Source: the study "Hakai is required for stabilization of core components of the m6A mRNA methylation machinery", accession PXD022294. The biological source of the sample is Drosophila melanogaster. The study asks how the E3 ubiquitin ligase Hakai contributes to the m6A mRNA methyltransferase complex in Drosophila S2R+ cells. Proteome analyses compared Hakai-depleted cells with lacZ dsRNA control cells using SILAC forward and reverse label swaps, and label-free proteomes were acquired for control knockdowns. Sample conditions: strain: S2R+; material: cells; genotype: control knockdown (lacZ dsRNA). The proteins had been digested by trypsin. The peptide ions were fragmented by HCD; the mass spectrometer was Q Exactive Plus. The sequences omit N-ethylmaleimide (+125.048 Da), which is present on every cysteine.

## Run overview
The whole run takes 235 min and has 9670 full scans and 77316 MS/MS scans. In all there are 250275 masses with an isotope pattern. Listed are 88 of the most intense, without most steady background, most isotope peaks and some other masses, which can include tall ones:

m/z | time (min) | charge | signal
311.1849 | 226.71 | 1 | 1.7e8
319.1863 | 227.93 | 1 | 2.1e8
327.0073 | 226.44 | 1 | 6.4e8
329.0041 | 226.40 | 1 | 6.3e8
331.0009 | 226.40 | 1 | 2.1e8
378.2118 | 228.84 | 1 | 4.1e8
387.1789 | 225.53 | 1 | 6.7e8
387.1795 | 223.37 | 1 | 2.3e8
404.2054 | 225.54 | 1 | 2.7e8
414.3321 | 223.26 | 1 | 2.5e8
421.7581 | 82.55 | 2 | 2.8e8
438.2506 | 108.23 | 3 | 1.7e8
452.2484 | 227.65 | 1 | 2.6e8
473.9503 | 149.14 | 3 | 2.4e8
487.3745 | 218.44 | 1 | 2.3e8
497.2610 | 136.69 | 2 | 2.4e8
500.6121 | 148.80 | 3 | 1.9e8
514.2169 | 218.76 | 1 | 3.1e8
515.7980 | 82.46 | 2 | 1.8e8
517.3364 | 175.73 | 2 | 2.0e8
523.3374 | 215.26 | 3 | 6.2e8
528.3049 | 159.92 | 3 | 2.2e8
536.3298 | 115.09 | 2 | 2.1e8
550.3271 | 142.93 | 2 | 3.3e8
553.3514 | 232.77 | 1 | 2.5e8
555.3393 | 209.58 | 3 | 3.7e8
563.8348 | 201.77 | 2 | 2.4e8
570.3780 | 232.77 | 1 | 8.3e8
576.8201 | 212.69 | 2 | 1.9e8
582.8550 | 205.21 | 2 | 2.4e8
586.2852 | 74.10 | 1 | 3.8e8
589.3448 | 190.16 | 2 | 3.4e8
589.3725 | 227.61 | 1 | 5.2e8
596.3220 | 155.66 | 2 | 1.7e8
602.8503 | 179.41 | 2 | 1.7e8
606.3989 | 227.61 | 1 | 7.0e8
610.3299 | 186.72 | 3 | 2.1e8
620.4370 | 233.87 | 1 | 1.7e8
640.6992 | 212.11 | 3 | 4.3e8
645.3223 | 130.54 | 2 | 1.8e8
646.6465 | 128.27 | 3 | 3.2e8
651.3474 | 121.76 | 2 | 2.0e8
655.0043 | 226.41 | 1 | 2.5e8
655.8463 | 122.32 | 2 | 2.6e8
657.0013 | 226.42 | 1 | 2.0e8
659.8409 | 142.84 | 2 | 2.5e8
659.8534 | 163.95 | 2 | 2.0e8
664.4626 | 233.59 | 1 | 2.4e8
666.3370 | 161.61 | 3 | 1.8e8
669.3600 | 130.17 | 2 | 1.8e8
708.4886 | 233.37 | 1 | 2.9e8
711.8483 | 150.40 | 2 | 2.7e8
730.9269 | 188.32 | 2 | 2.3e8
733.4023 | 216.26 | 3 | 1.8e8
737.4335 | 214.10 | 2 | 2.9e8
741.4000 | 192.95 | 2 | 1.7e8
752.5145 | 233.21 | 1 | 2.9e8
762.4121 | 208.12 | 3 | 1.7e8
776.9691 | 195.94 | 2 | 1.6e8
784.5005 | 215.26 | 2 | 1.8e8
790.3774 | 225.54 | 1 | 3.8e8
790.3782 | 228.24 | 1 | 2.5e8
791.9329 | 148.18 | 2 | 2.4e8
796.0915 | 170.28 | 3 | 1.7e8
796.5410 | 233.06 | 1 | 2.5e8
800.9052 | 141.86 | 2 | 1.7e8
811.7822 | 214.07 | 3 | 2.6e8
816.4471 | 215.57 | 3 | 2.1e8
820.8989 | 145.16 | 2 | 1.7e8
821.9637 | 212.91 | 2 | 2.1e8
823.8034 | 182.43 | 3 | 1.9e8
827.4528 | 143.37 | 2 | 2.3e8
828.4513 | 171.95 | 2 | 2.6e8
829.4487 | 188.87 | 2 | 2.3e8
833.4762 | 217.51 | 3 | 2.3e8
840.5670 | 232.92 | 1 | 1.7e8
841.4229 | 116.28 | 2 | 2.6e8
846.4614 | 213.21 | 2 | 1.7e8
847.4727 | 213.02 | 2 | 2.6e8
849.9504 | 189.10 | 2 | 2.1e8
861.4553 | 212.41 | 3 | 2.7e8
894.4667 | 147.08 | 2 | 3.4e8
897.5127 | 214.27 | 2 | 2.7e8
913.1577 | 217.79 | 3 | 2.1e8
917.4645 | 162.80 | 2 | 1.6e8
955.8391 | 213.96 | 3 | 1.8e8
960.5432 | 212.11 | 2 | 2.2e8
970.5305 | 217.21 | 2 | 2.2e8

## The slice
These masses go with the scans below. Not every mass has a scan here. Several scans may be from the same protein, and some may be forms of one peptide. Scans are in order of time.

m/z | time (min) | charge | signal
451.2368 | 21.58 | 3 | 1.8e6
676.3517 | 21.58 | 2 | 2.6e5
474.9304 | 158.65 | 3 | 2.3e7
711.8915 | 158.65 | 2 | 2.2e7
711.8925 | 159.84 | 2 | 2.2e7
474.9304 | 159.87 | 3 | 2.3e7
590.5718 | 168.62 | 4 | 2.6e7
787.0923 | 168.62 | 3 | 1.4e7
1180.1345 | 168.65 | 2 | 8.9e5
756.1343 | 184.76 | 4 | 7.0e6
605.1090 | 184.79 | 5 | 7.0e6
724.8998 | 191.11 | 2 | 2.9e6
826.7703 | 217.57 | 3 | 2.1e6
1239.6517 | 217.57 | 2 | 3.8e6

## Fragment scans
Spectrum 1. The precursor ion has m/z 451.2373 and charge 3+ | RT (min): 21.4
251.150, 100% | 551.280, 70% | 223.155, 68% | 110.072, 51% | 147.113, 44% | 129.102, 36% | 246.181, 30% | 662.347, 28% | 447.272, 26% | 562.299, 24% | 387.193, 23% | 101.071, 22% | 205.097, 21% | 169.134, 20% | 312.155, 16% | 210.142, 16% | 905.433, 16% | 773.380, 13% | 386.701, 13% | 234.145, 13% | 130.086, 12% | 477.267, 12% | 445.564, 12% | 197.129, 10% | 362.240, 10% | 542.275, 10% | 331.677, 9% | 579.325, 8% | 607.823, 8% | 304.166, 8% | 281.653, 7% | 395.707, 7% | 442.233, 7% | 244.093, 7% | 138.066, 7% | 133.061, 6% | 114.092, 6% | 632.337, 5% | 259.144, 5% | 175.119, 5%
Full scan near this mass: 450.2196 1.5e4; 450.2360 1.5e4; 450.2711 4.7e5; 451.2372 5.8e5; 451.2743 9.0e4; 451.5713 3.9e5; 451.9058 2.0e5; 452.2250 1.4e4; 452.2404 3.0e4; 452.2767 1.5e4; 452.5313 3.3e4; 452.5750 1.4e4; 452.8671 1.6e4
Peptide candidates:
1) HLPVDQGQDKSK (very high, 99%)
From: Secretory 24CD, isoform C (Sec24CD, M9PC99)
Explained peaks:
251.150, 100% b2 | 551.280, 70% y10++ | 223.155, 68% a2 | 110.072, 51% immonium H | 147.113, 44% y1 | 129.102, 36% y1-H2O | 246.181, 30% ? | 662.347, 28% y6 | 447.272, 26% b4 | 562.299, 24% b5 | 387.193, 23% y7-NH3++ | 101.071, 22% immonium Q | 205.097, 21% ? | 169.134, 20% internal-PV-CO | 312.155, 16% internal-PVD | 210.142, 16% ? | 905.433, 16% y8 | 773.380, 13% y7-NH3 | 386.701, 13% y7-H2O++ | 234.145, 13% y2 | 130.086, 12% y1-NH3 | 477.267, 12% y4 | 445.564, 12% precursor-NH3+++ | 197.129, 10% internal-PV | 362.240, 10% y3 | 542.275, 10% y10-H2O++ | 331.677, 9% y6++ | 579.325, 8% ? | 607.823, 8% y11++ | 304.166, 8% ? | 281.653, 7% b5++ | 395.707, 7% y7++ | 442.233, 7% ? | 244.093, 7% internal-DQ | 138.066, 7% ? | 133.061, 6% ? | 114.092, 6% ? | 632.337, 5% ? | 259.144, 5% ? | 175.119, 5% ?

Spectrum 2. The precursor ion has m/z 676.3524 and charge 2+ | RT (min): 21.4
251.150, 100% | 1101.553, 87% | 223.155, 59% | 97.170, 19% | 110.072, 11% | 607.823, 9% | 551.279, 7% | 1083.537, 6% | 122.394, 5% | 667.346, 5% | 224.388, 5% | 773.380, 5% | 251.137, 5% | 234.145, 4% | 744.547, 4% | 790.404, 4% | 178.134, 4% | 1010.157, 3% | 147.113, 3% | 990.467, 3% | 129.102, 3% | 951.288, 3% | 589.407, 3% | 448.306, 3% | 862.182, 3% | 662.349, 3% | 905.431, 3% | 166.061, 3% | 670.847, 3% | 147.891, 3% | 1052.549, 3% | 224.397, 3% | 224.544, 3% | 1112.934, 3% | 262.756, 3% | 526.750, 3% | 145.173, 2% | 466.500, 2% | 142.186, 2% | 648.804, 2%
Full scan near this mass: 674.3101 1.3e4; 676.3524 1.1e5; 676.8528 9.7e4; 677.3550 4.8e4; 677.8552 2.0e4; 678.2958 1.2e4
The same neutral mass as scan 1, at another charge and at about the same time. Shared peaks include scan 1's b2, y1, y2, y6, y8, y10++ and y11++.
Peptide candidates:
1) HLPVDQGQDKSK (very high, 99%)
From: Secretory 24CD, isoform C (Sec24CD, M9PC99)
Explained peaks:
251.150, 100% b2 | 1101.553, 87% y10 | 223.155, 59% a2 | 97.170, 19% ? | 110.072, 11% immonium H | 607.823, 9% y11++ | 551.279, 7% y10++ | 1083.537, 6% y10-H2O | 122.394, 5% ? | 667.346, 5% precursor-H2O++ | 224.388, 5% ? | 773.380, 5% y7-NH3 | 251.137, 5% ? | 234.145, 4% y2 | 744.547, 4% ? | 790.404, 4% y7 | 178.134, 4% ? | 1010.157, 3% ? | 147.113, 3% y1 | 990.467, 3% b9 | 129.102, 3% y1-H2O | 951.288, 3% ? | 589.407, 3% ? | 448.306, 3% ? | 862.182, 3% ? | 662.349, 3% y6 | 905.431, 3% y8 | 166.061, 3% ? | 670.847, 3% ? | 147.891, 3% ? | 1052.549, 3% ? | 224.397, 3% ? | 224.544, 3% ? | 1112.934, 3% ? | 262.756, 3% ? | 526.750, 3% ? | 145.173, 2% ? | 466.500, 2% ? | 142.186, 2% ? | 648.804, 2% ?

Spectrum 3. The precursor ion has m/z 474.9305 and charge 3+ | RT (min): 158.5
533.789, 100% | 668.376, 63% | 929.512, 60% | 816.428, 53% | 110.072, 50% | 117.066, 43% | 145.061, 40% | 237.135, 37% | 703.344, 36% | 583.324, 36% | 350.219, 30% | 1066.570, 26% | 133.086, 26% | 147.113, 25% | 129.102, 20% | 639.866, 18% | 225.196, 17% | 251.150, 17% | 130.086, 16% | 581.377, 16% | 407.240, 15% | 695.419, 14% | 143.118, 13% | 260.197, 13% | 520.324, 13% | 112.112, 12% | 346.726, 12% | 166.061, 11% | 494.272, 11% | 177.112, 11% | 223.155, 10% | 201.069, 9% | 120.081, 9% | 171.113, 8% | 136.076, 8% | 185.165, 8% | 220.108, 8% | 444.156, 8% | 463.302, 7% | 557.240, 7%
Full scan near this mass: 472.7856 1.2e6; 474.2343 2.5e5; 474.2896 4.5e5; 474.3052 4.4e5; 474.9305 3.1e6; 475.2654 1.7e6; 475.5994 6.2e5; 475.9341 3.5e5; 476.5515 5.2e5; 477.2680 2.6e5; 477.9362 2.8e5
Peptide candidates:
1) SGLVHLLCSQIK (very high, 99%)
From: Secretory 24CD, isoform C (Sec24CD, M9PC99)
Explained peaks:
533.789, 100% y8++ | 668.376, 63% y11++ | 929.512, 60% y7 | 816.428, 53% y6 | 110.072, 50% immonium H | 117.066, 43% a2 | 145.061, 40% b2 | 237.135, 37% internal-VH | 703.344, 36% y5 | 583.324, 36% y9++ | 350.219, 30% internal-LVH | 1066.570, 26% y8 | 133.086, 26% ? | 147.113, 25% y1 | 129.102, 20% y1-H2O | 639.866, 18% y10++ | 225.196, 17% ? | 251.150, 17% internal-HL | 130.086, 16% y1-NH3 | 581.377, 16% ? | 407.240, 15% internal-GLVH | 695.419, 14% ? | 143.118, 13% internal-GL-CO | 260.197, 13% y2 | 520.324, 13% ? | 112.112, 12% ? | 346.726, 12% ? | 166.061, 11% ? | 494.272, 11% b5 | 177.112, 11% ? | 223.155, 10% internal-HL-CO | 201.069, 9% ? | 120.081, 9% ? | 171.113, 8% internal-GL | 136.076, 8% ? | 185.165, 8% ? | 220.108, 8% ? | 444.156, 8% internal-CSQ | 463.302, 7% internal-LVHL | 557.240, 7% internal-LCSQ

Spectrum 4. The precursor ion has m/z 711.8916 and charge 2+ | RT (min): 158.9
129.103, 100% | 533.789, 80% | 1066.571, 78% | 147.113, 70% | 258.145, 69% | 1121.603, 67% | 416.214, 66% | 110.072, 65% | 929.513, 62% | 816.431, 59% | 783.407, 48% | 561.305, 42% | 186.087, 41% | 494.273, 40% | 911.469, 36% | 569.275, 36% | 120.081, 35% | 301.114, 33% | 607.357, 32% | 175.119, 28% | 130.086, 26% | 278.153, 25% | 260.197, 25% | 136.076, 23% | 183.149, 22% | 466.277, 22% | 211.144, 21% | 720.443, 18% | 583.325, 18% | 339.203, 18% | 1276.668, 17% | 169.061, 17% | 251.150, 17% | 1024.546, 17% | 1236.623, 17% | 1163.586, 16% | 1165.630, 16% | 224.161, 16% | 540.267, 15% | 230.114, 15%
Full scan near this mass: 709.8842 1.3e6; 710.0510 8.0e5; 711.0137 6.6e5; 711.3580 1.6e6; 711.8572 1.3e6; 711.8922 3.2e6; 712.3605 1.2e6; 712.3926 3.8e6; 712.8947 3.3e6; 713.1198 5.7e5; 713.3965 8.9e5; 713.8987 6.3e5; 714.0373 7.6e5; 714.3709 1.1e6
Same neutral mass as scan 3, at another charge and at about the same time. Recurring here: that scan's b5, y1, y2, y6, y7, y8, y8++ and y9++.
Peptide candidates:
1) SGLVHLLCSQIK (very high, 99%)
From: Secretory 24CD, isoform C (Sec24CD, M9PC99)
Explained peaks:
129.103, 100% y1-H2O | 533.789, 80% y8++ | 1066.571, 78% y8 | 147.113, 70% y1 | 258.145, 69% b3 | 1121.603, 67% ? | 416.214, 66% ? | 110.072, 65% immonium H | 929.513, 62% y7 | 816.431, 59% y6 | 783.407, 48% ? | 561.305, 42% ? | 186.087, 41% ? | 494.273, 40% b5 | 911.469, 36% ? | 569.275, 36% ? | 120.081, 35% ? | 301.114, 33% ? | 607.357, 32% b6 | 175.119, 28% ? | 130.086, 26% y1-NH3 | 278.153, 25% ? | 260.197, 25% y2 | 136.076, 23% ? | 183.149, 22% ? | 466.277, 22% a5 | 211.144, 21% ? | 720.443, 18% b7 | 583.325, 18% y9++ | 339.203, 18% b4-H2O | 1276.668, 17% b11 | 169.061, 17% ? | 251.150, 17% internal-HL | 1024.546, 17% ? | 1236.623, 17% ? | 1163.586, 16% b10 | 1165.630, 16% y9 | 224.161, 16% ? | 540.267, 15% ? | 230.114, 15% ?

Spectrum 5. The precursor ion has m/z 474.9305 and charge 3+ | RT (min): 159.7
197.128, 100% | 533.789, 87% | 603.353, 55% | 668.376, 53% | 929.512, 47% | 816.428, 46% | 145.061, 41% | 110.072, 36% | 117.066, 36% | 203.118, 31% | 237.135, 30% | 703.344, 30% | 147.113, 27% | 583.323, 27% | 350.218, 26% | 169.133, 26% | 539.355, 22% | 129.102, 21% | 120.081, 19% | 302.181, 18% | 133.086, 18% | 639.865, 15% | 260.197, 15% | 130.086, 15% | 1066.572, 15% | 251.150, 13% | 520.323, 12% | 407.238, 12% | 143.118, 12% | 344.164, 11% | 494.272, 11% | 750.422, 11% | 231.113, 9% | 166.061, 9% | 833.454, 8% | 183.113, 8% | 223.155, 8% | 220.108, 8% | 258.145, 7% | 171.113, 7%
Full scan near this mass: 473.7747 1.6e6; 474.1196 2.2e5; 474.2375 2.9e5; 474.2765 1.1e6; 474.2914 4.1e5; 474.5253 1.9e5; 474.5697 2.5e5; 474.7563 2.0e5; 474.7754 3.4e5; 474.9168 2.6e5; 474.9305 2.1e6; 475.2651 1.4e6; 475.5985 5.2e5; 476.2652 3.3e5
Same precursor as scan 3. Shared peaks include scan 3's y5, y6, y7, y8, y8++, y9++, y10++ and y11++.
Peptide candidates:
1) SGLVHLLCSQIK (very high, 99%)
From: Secretory 24CD, isoform C (Sec24CD, M9PC99)
Explained peaks:
197.128, 100% ? | 533.789, 87% y8++ | 603.353, 55% ? | 668.376, 53% y11++ | 929.512, 47% y7 | 816.428, 46% y6 | 145.061, 41% b2 | 110.072, 36% immonium H | 117.066, 36% a2 | 203.118, 31% ? | 237.135, 30% internal-VH | 703.344, 30% y5 | 147.113, 27% y1 | 583.323, 27% y9++ | 350.218, 26% internal-LVH | 169.133, 26% ? | 539.355, 22% ? | 129.102, 21% y1-H2O | 120.081, 19% ? | 302.181, 18% ? | 133.086, 18% ? | 639.865, 15% y10++ | 260.197, 15% y2 | 130.086, 15% y1-NH3 | 1066.572, 15% y8 | 251.150, 13% internal-HL | 520.323, 12% ? | 407.238, 12% internal-GLVH | 143.118, 12% internal-GL-CO | 344.164, 11% ? | 494.272, 11% b5 | 750.422, 11% ? | 231.113, 9% ? | 166.061, 9% ? | 833.454, 8% ? | 183.113, 8% ? | 223.155, 8% internal-HL-CO | 220.108, 8% ? | 258.145, 7% b3 | 171.113, 7% internal-GL

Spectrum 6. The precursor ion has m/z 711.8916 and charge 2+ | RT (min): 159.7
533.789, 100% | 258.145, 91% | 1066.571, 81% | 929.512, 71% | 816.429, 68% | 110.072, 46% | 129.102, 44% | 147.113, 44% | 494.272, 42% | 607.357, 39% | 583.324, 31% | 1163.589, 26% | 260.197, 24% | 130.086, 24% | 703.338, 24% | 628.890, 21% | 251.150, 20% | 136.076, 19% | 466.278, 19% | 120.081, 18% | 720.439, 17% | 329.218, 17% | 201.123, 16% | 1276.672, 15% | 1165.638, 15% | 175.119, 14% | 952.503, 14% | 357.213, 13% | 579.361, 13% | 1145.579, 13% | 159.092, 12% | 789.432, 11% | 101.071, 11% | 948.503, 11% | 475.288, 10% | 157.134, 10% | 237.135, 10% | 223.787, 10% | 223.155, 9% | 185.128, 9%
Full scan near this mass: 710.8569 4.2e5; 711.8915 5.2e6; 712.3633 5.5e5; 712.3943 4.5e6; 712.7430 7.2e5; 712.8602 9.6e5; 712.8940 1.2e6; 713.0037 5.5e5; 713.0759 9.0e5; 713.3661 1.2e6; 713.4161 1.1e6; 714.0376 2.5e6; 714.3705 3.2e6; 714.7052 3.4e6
The same precursor as scan 4. Shared peaks include scan 4's y1, y2, y6, y7, y8, y8++, y9 and y9++.
Peptide candidates:
1) SGLVHLLCSQIK (very high, 99%)
From: Secretory 24CD, isoform C (Sec24CD, M9PC99)
Explained peaks:
533.789, 100% y8++ | 258.145, 91% b3 | 1066.571, 81% y8 | 929.512, 71% y7 | 816.429, 68% y6 | 110.072, 46% immonium H | 129.102, 44% y1-H2O | 147.113, 44% y1 | 494.272, 42% b5 | 607.357, 39% b6 | 583.324, 31% y9++ | 1163.589, 26% b10 | 260.197, 24% y2 | 130.086, 24% y1-NH3 | 703.338, 24% y5 | 628.890, 21% ? | 251.150, 20% internal-HL | 136.076, 19% ? | 466.278, 19% a5 | 120.081, 18% ? | 720.439, 17% b7 | 329.218, 17% a4 | 201.123, 16% ? | 1276.672, 15% b11 | 1165.638, 15% y9 | 175.119, 14% ? | 952.503, 14% ? | 357.213, 13% b4 | 579.361, 13% a6 | 1145.579, 13% b10-H2O | 159.092, 12% ? | 789.432, 11% ? | 101.071, 11% immonium Q | 948.503, 11% b8 | 475.288, 10% y4 | 157.134, 10% ? | 237.135, 10% internal-VH | 223.787, 10% ? | 223.155, 9% internal-HL-CO | 185.128, 9% ?

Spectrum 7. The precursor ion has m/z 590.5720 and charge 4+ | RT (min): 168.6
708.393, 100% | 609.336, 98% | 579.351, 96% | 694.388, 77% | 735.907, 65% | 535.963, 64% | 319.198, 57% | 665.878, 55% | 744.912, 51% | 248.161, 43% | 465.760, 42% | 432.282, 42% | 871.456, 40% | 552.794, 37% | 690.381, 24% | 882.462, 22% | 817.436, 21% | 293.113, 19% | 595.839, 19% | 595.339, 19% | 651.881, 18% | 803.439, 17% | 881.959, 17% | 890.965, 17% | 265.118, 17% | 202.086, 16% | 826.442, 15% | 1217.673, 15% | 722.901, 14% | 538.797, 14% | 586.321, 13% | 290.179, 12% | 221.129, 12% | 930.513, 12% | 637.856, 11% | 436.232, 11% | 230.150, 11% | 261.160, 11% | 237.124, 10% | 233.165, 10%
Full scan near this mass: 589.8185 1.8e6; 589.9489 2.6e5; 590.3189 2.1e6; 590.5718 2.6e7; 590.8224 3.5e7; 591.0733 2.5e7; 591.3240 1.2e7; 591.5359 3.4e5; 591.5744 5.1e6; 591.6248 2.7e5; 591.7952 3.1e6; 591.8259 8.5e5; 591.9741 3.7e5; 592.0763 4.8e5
Peptide candidates:
1) VDKHERPELLLGTYEFLATK (very high, 99%)
From: Secretory 24CD, isoform C (Sec24CD, M9PC99)
Explained peaks:
708.393, 100% y6 | 609.336, 98% b10++ | 579.351, 96% y5 | 694.388, 77% b12++ | 735.907, 65% b13-H2O++ | 535.963, 64% ? | 319.198, 57% y3 | 665.878, 55% b11++ | 744.912, 51% b13++ | 248.161, 43% y2 | 465.760, 42% ? | 432.282, 42% y4 | 871.456, 40% y7 | 552.794, 37% b9++ | 690.381, 24% y6-H2O | 882.462, 22% b15-H2O++ M+1 | 817.436, 21% b14-H2O++ | 293.113, 19% internal-YE | 595.839, 19% ? | 595.339, 19% ? | 651.881, 18% ? | 803.439, 17% ? | 881.959, 17% b15-H2O++ | 890.965, 17% b15++ | 265.118, 17% internal-TY | 202.086, 16% ? | 826.442, 15% b14++ | 1217.673, 15% b10 | 722.901, 14% ? | 538.797, 14% ? | 586.321, 13% precursor-NH3++++ | 290.179, 12% y5++ | 221.129, 12% ? | 930.513, 12% ? | 637.856, 11% ? | 436.232, 11% y7++ | 230.150, 11% y2-H2O | 261.160, 11% internal-FL | 237.124, 10% internal-TY-CO | 233.165, 10% internal-FL-CO

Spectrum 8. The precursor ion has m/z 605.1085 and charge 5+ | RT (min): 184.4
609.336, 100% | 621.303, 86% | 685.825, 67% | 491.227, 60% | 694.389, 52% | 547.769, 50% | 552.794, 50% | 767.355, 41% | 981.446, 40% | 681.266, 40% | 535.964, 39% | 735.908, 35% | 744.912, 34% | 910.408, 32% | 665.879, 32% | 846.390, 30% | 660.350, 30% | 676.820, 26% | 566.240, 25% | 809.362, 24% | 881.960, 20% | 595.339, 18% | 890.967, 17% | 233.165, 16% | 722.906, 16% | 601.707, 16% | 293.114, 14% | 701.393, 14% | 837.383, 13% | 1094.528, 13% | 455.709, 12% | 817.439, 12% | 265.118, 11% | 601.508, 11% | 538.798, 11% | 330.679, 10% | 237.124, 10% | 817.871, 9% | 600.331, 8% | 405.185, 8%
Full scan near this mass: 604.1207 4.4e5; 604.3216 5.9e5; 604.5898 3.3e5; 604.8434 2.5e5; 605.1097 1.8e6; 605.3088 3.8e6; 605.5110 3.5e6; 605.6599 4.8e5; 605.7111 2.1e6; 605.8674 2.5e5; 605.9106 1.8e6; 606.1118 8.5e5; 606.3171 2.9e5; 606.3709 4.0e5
Compared with scan 7, the neutral mass is about 662.25 Da heavier. Recurring here: scan 7's b9++, b10++, b11++, b12++, b13++ and b15++. Shifted by that mass, divided by the ion's charge: that scan's y2 to 910.408 (y6 here), y3 to 981.446 (y7 here), y4 to 1094.528 (y8 here), y5++ to 621.303 (y9++ here), y7++ to 767.355 (y11++ here).
Peptide candidates:
1) VDKHERPELLLGTYEFLATKDYCR (very high, 99%)
From: Secretory 24CD, isoform C (Sec24CD, M9PC99)
Explained peaks:
609.336, 100% b10++ | 621.303, 86% y9++ | 685.825, 67% y10++ | 491.227, 60% y7++ | 694.389, 52% b12++ | 547.769, 50% y8++ | 552.794, 50% b9++ | 767.355, 41% y11++ | 981.446, 40% y7 | 681.266, 40% y4 | 535.964, 39% ? | 735.908, 35% b13-H2O++ | 744.912, 34% b13++ | 910.408, 32% y6 | 665.879, 32% b11++ | 846.390, 30% y13++ | 660.350, 30% ? | 676.820, 26% y10-H2O++ | 566.240, 25% y3 | 809.362, 24% y5 | 881.960, 20% b15-H2O++ | 595.339, 18% ? | 890.967, 17% b15++ | 233.165, 16% ? | 722.906, 16% ? | 601.707, 16% precursor-NH3^5 | 293.114, 14% internal-YE | 701.393, 14% ? | 837.383, 13% y13-H2O++ | 1094.528, 13% y8 | 455.709, 12% y6++ | 817.439, 12% b14-H2O++ | 265.118, 11% internal-TY | 601.508, 11% precursor-H2O^5 | 538.798, 11% ? | 330.679, 10% ? | 237.124, 10% internal-TY-CO | 817.871, 9% ? | 600.331, 8% b10-H2O++ | 405.185, 8% y5++

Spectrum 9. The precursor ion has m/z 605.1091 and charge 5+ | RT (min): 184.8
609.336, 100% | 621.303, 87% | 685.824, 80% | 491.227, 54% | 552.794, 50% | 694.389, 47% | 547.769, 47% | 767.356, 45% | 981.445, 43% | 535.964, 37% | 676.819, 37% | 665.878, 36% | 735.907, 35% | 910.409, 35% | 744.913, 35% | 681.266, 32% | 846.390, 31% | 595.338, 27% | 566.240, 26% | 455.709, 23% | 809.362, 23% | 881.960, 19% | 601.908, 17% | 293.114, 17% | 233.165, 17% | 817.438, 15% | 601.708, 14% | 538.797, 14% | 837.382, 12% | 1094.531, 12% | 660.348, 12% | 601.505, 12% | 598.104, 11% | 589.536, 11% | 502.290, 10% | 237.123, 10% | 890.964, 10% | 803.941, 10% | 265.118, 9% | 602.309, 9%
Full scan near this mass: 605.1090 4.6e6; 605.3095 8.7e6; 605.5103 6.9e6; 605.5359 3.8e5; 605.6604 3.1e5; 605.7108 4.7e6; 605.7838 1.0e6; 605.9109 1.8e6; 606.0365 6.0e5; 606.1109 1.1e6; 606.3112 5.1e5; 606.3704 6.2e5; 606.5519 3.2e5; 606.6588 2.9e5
The same precursor as scan 8 and at about the same time. The peaks in common include scan 8's y7, y7++, y8, y8++, y9++, y10++, y11++ and y13++.
Peptide candidates:
1) VDKHERPELLLGTYEFLATKDYCR (very high, 99%)
From: Secretory 24CD, isoform C (Sec24CD, M9PC99)
Explained peaks:
609.336, 100% b10++ | 621.303, 87% y9++ | 685.824, 80% y10++ | 491.227, 54% y7++ | 552.794, 50% b9++ | 694.389, 47% b12++ | 547.769, 47% y8++ | 767.356, 45% y11++ | 981.445, 43% y7 | 535.964, 37% ? | 676.819, 37% y10-H2O++ | 665.878, 36% b11++ | 735.907, 35% b13-H2O++ | 910.409, 35% y6 | 744.913, 35% b13++ | 681.266, 32% y4 | 846.390, 31% y13++ | 595.338, 27% ? | 566.240, 26% y3 | 455.709, 23% y6++ | 809.362, 23% y5 | 881.960, 19% b15-H2O++ | 601.908, 17% precursor-NH3^5 M+1 | 293.114, 17% internal-YE | 233.165, 17% ? | 817.438, 15% b14-H2O++ | 601.708, 14% precursor-NH3^5 | 538.797, 14% ? | 837.382, 12% y13-H2O++ | 1094.531, 12% y8 | 660.348, 12% ? | 601.505, 12% precursor-H2O^5 | 598.104, 11% ? | 589.536, 11% ? | 502.290, 10% ? | 237.123, 10% internal-TY-CO | 890.964, 10% b15++ | 803.941, 10% ? | 265.118, 9% internal-TY | 602.309, 9% ?

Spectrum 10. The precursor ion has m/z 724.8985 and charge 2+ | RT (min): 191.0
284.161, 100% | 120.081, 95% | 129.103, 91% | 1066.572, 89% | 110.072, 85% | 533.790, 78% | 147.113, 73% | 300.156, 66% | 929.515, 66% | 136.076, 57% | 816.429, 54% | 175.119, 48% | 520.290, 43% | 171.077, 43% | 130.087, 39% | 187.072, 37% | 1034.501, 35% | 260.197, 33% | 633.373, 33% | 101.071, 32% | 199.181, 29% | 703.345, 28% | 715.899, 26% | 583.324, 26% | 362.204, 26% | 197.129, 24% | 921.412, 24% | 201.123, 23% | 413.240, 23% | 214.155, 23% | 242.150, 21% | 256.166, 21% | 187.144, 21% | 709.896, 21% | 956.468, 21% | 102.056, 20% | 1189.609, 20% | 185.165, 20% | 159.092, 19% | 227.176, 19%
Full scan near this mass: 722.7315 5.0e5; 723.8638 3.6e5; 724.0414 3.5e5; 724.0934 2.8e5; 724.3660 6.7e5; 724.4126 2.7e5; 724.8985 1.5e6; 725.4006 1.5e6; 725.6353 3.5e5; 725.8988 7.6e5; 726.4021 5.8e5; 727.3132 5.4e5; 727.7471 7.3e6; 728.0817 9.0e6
Compared with scan 3, this peptide measures about 26.01 Da heavier. Shared peaks include scan 3's y1, y2, y5, y6, y7, y8, y8++ and y9++. Shifted by that mass: scan 3's b2 to 171.077, b5 to 520.290.
Peptide candidates:
1) (+26)-SGLVHLLCSQIK (moderate, 80%)
From: Secretory 24CD, isoform C (Sec24CD, M9PC99), if the peptide is right
Explained peaks:
284.161, 100% b3 | 120.081, 95% ? | 129.103, 91% y1-H2O | 1066.572, 89% y8 | 110.072, 85% immonium H | 533.790, 78% y8++ | 147.113, 73% y1 | 300.156, 66% ? | 929.515, 66% y7 | 136.076, 57% ? | 816.429, 54% y6 | 175.119, 48% ? | 520.290, 43% b5 | 171.077, 43% b2 | 130.087, 39% y1-NH3 | 187.072, 37% ? | 1034.501, 35% ? | 260.197, 33% y2 | 633.373, 33% b6 | 101.071, 32% immonium Q | 199.181, 29% internal-LL-CO | 703.345, 28% y5 | 715.899, 26% precursor-H2O++ | 583.324, 26% y9++ | 362.204, 26% ? | 197.129, 24% ? | 921.412, 24% ? | 201.123, 23% ? | 413.240, 23% ? | 214.155, 23% internal-QI-CO | 242.150, 21% internal-QI | 256.166, 21% a3 | 187.144, 21% ? | 709.896, 21% ? | 956.468, 21% ? | 102.056, 20% ? | 1189.609, 20% b10 | 185.165, 20% ? | 159.092, 19% ? | 227.176, 19% internal-LL

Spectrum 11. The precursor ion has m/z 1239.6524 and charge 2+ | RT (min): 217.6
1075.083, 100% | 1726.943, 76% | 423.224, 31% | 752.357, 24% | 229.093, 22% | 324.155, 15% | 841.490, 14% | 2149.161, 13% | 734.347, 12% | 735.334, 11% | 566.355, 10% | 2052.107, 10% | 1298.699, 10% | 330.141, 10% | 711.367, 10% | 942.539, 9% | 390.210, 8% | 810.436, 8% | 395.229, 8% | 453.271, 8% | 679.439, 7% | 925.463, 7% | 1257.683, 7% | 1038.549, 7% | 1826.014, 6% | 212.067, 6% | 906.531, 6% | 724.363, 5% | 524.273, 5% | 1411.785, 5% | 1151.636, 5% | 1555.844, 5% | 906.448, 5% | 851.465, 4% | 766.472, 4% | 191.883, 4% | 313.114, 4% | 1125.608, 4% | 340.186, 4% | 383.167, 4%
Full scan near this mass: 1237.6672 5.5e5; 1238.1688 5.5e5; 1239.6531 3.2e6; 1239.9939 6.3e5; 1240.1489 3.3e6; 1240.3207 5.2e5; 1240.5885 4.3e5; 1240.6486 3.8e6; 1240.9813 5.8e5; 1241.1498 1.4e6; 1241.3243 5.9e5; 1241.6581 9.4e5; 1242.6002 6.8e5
Peptide candidates:
1) NNTPPEVPAFIFIIDVSYNTVK (very high, 99%)
From: Secretory 24CD, isoform C (Sec24CD, M9PC99)
Explained peaks:
1075.083, 100% y19++ | 1726.943, 76% y15 | 423.224, 31% internal-PPEV | 752.357, 24% b7 | 229.093, 22% b2 | 324.155, 15% internal-PPE | 841.490, 14% ? | 2149.161, 13% y19 | 734.347, 12% b7-H2O | 735.334, 11% b7-NH3 | 566.355, 10% ? | 2052.107, 10% y18 | 1298.699, 10% y11 | 330.141, 10% b3 | 711.367, 10% y6 | 942.539, 9% ? | 390.210, 8% ? | 810.436, 8% y7 | 395.229, 8% ? | 453.271, 8% ? | 679.439, 7% ? | 925.463, 7% y8 | 1257.683, 7% ? | 1038.549, 7% y9 | 1826.014, 6% y16 | 212.067, 6% b2-NH3 | 906.531, 6% ? | 724.363, 5% a7 | 524.273, 5% ? | 1411.785, 5% y12 | 1151.636, 5% y10 | 1555.844, 5% ? | 906.448, 5% ? | 851.465, 4% ? | 766.472, 4% ? | 191.883, 4% ? | 313.114, 4% b3-NH3 | 1125.608, 4% y20++ | 340.186, 4% ? | 383.167, 4% ?

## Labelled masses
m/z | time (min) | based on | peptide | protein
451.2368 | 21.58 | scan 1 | HLPVDQGQDKSK | Sec24CD
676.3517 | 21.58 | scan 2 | HLPVDQGQDKSK | Sec24CD
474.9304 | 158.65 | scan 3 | SGLVHLLCSQIK | Sec24CD
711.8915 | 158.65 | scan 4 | SGLVHLLCSQIK | Sec24CD
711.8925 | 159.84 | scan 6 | SGLVHLLCSQIK | Sec24CD
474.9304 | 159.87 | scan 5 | SGLVHLLCSQIK | Sec24CD
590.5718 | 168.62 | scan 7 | VDKHERPELLLGTYEFLATK | Sec24CD
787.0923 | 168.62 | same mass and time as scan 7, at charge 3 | VDKHERPELLLGTYEFLATK | Sec24CD
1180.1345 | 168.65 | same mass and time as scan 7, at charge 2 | VDKHERPELLLGTYEFLATK | Sec24CD
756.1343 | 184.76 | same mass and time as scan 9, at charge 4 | VDKHERPELLLGTYEFLATKDYCR | Sec24CD
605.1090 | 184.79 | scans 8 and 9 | VDKHERPELLLGTYEFLATKDYCR | Sec24CD
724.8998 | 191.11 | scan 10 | (+26)-SGLVHLLCSQIK (uncertain) | Sec24CD, if the peptide is right
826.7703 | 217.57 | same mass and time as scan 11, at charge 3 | NNTPPEVPAFIFIIDVSYNTVK | Sec24CD
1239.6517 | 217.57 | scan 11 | NNTPPEVPAFIFIIDVSYNTVK | Sec24CD

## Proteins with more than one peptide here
- Scans 1, 2, 3, 4, 5, 6, 7, 8, 9 and 11: 5 peptides of Secretory 24CD, isoform C (Sec24CD, M9PC99). These scans cover residues 571-628 and 633-644 of its 1231 residues. Scan 10 may belong here too.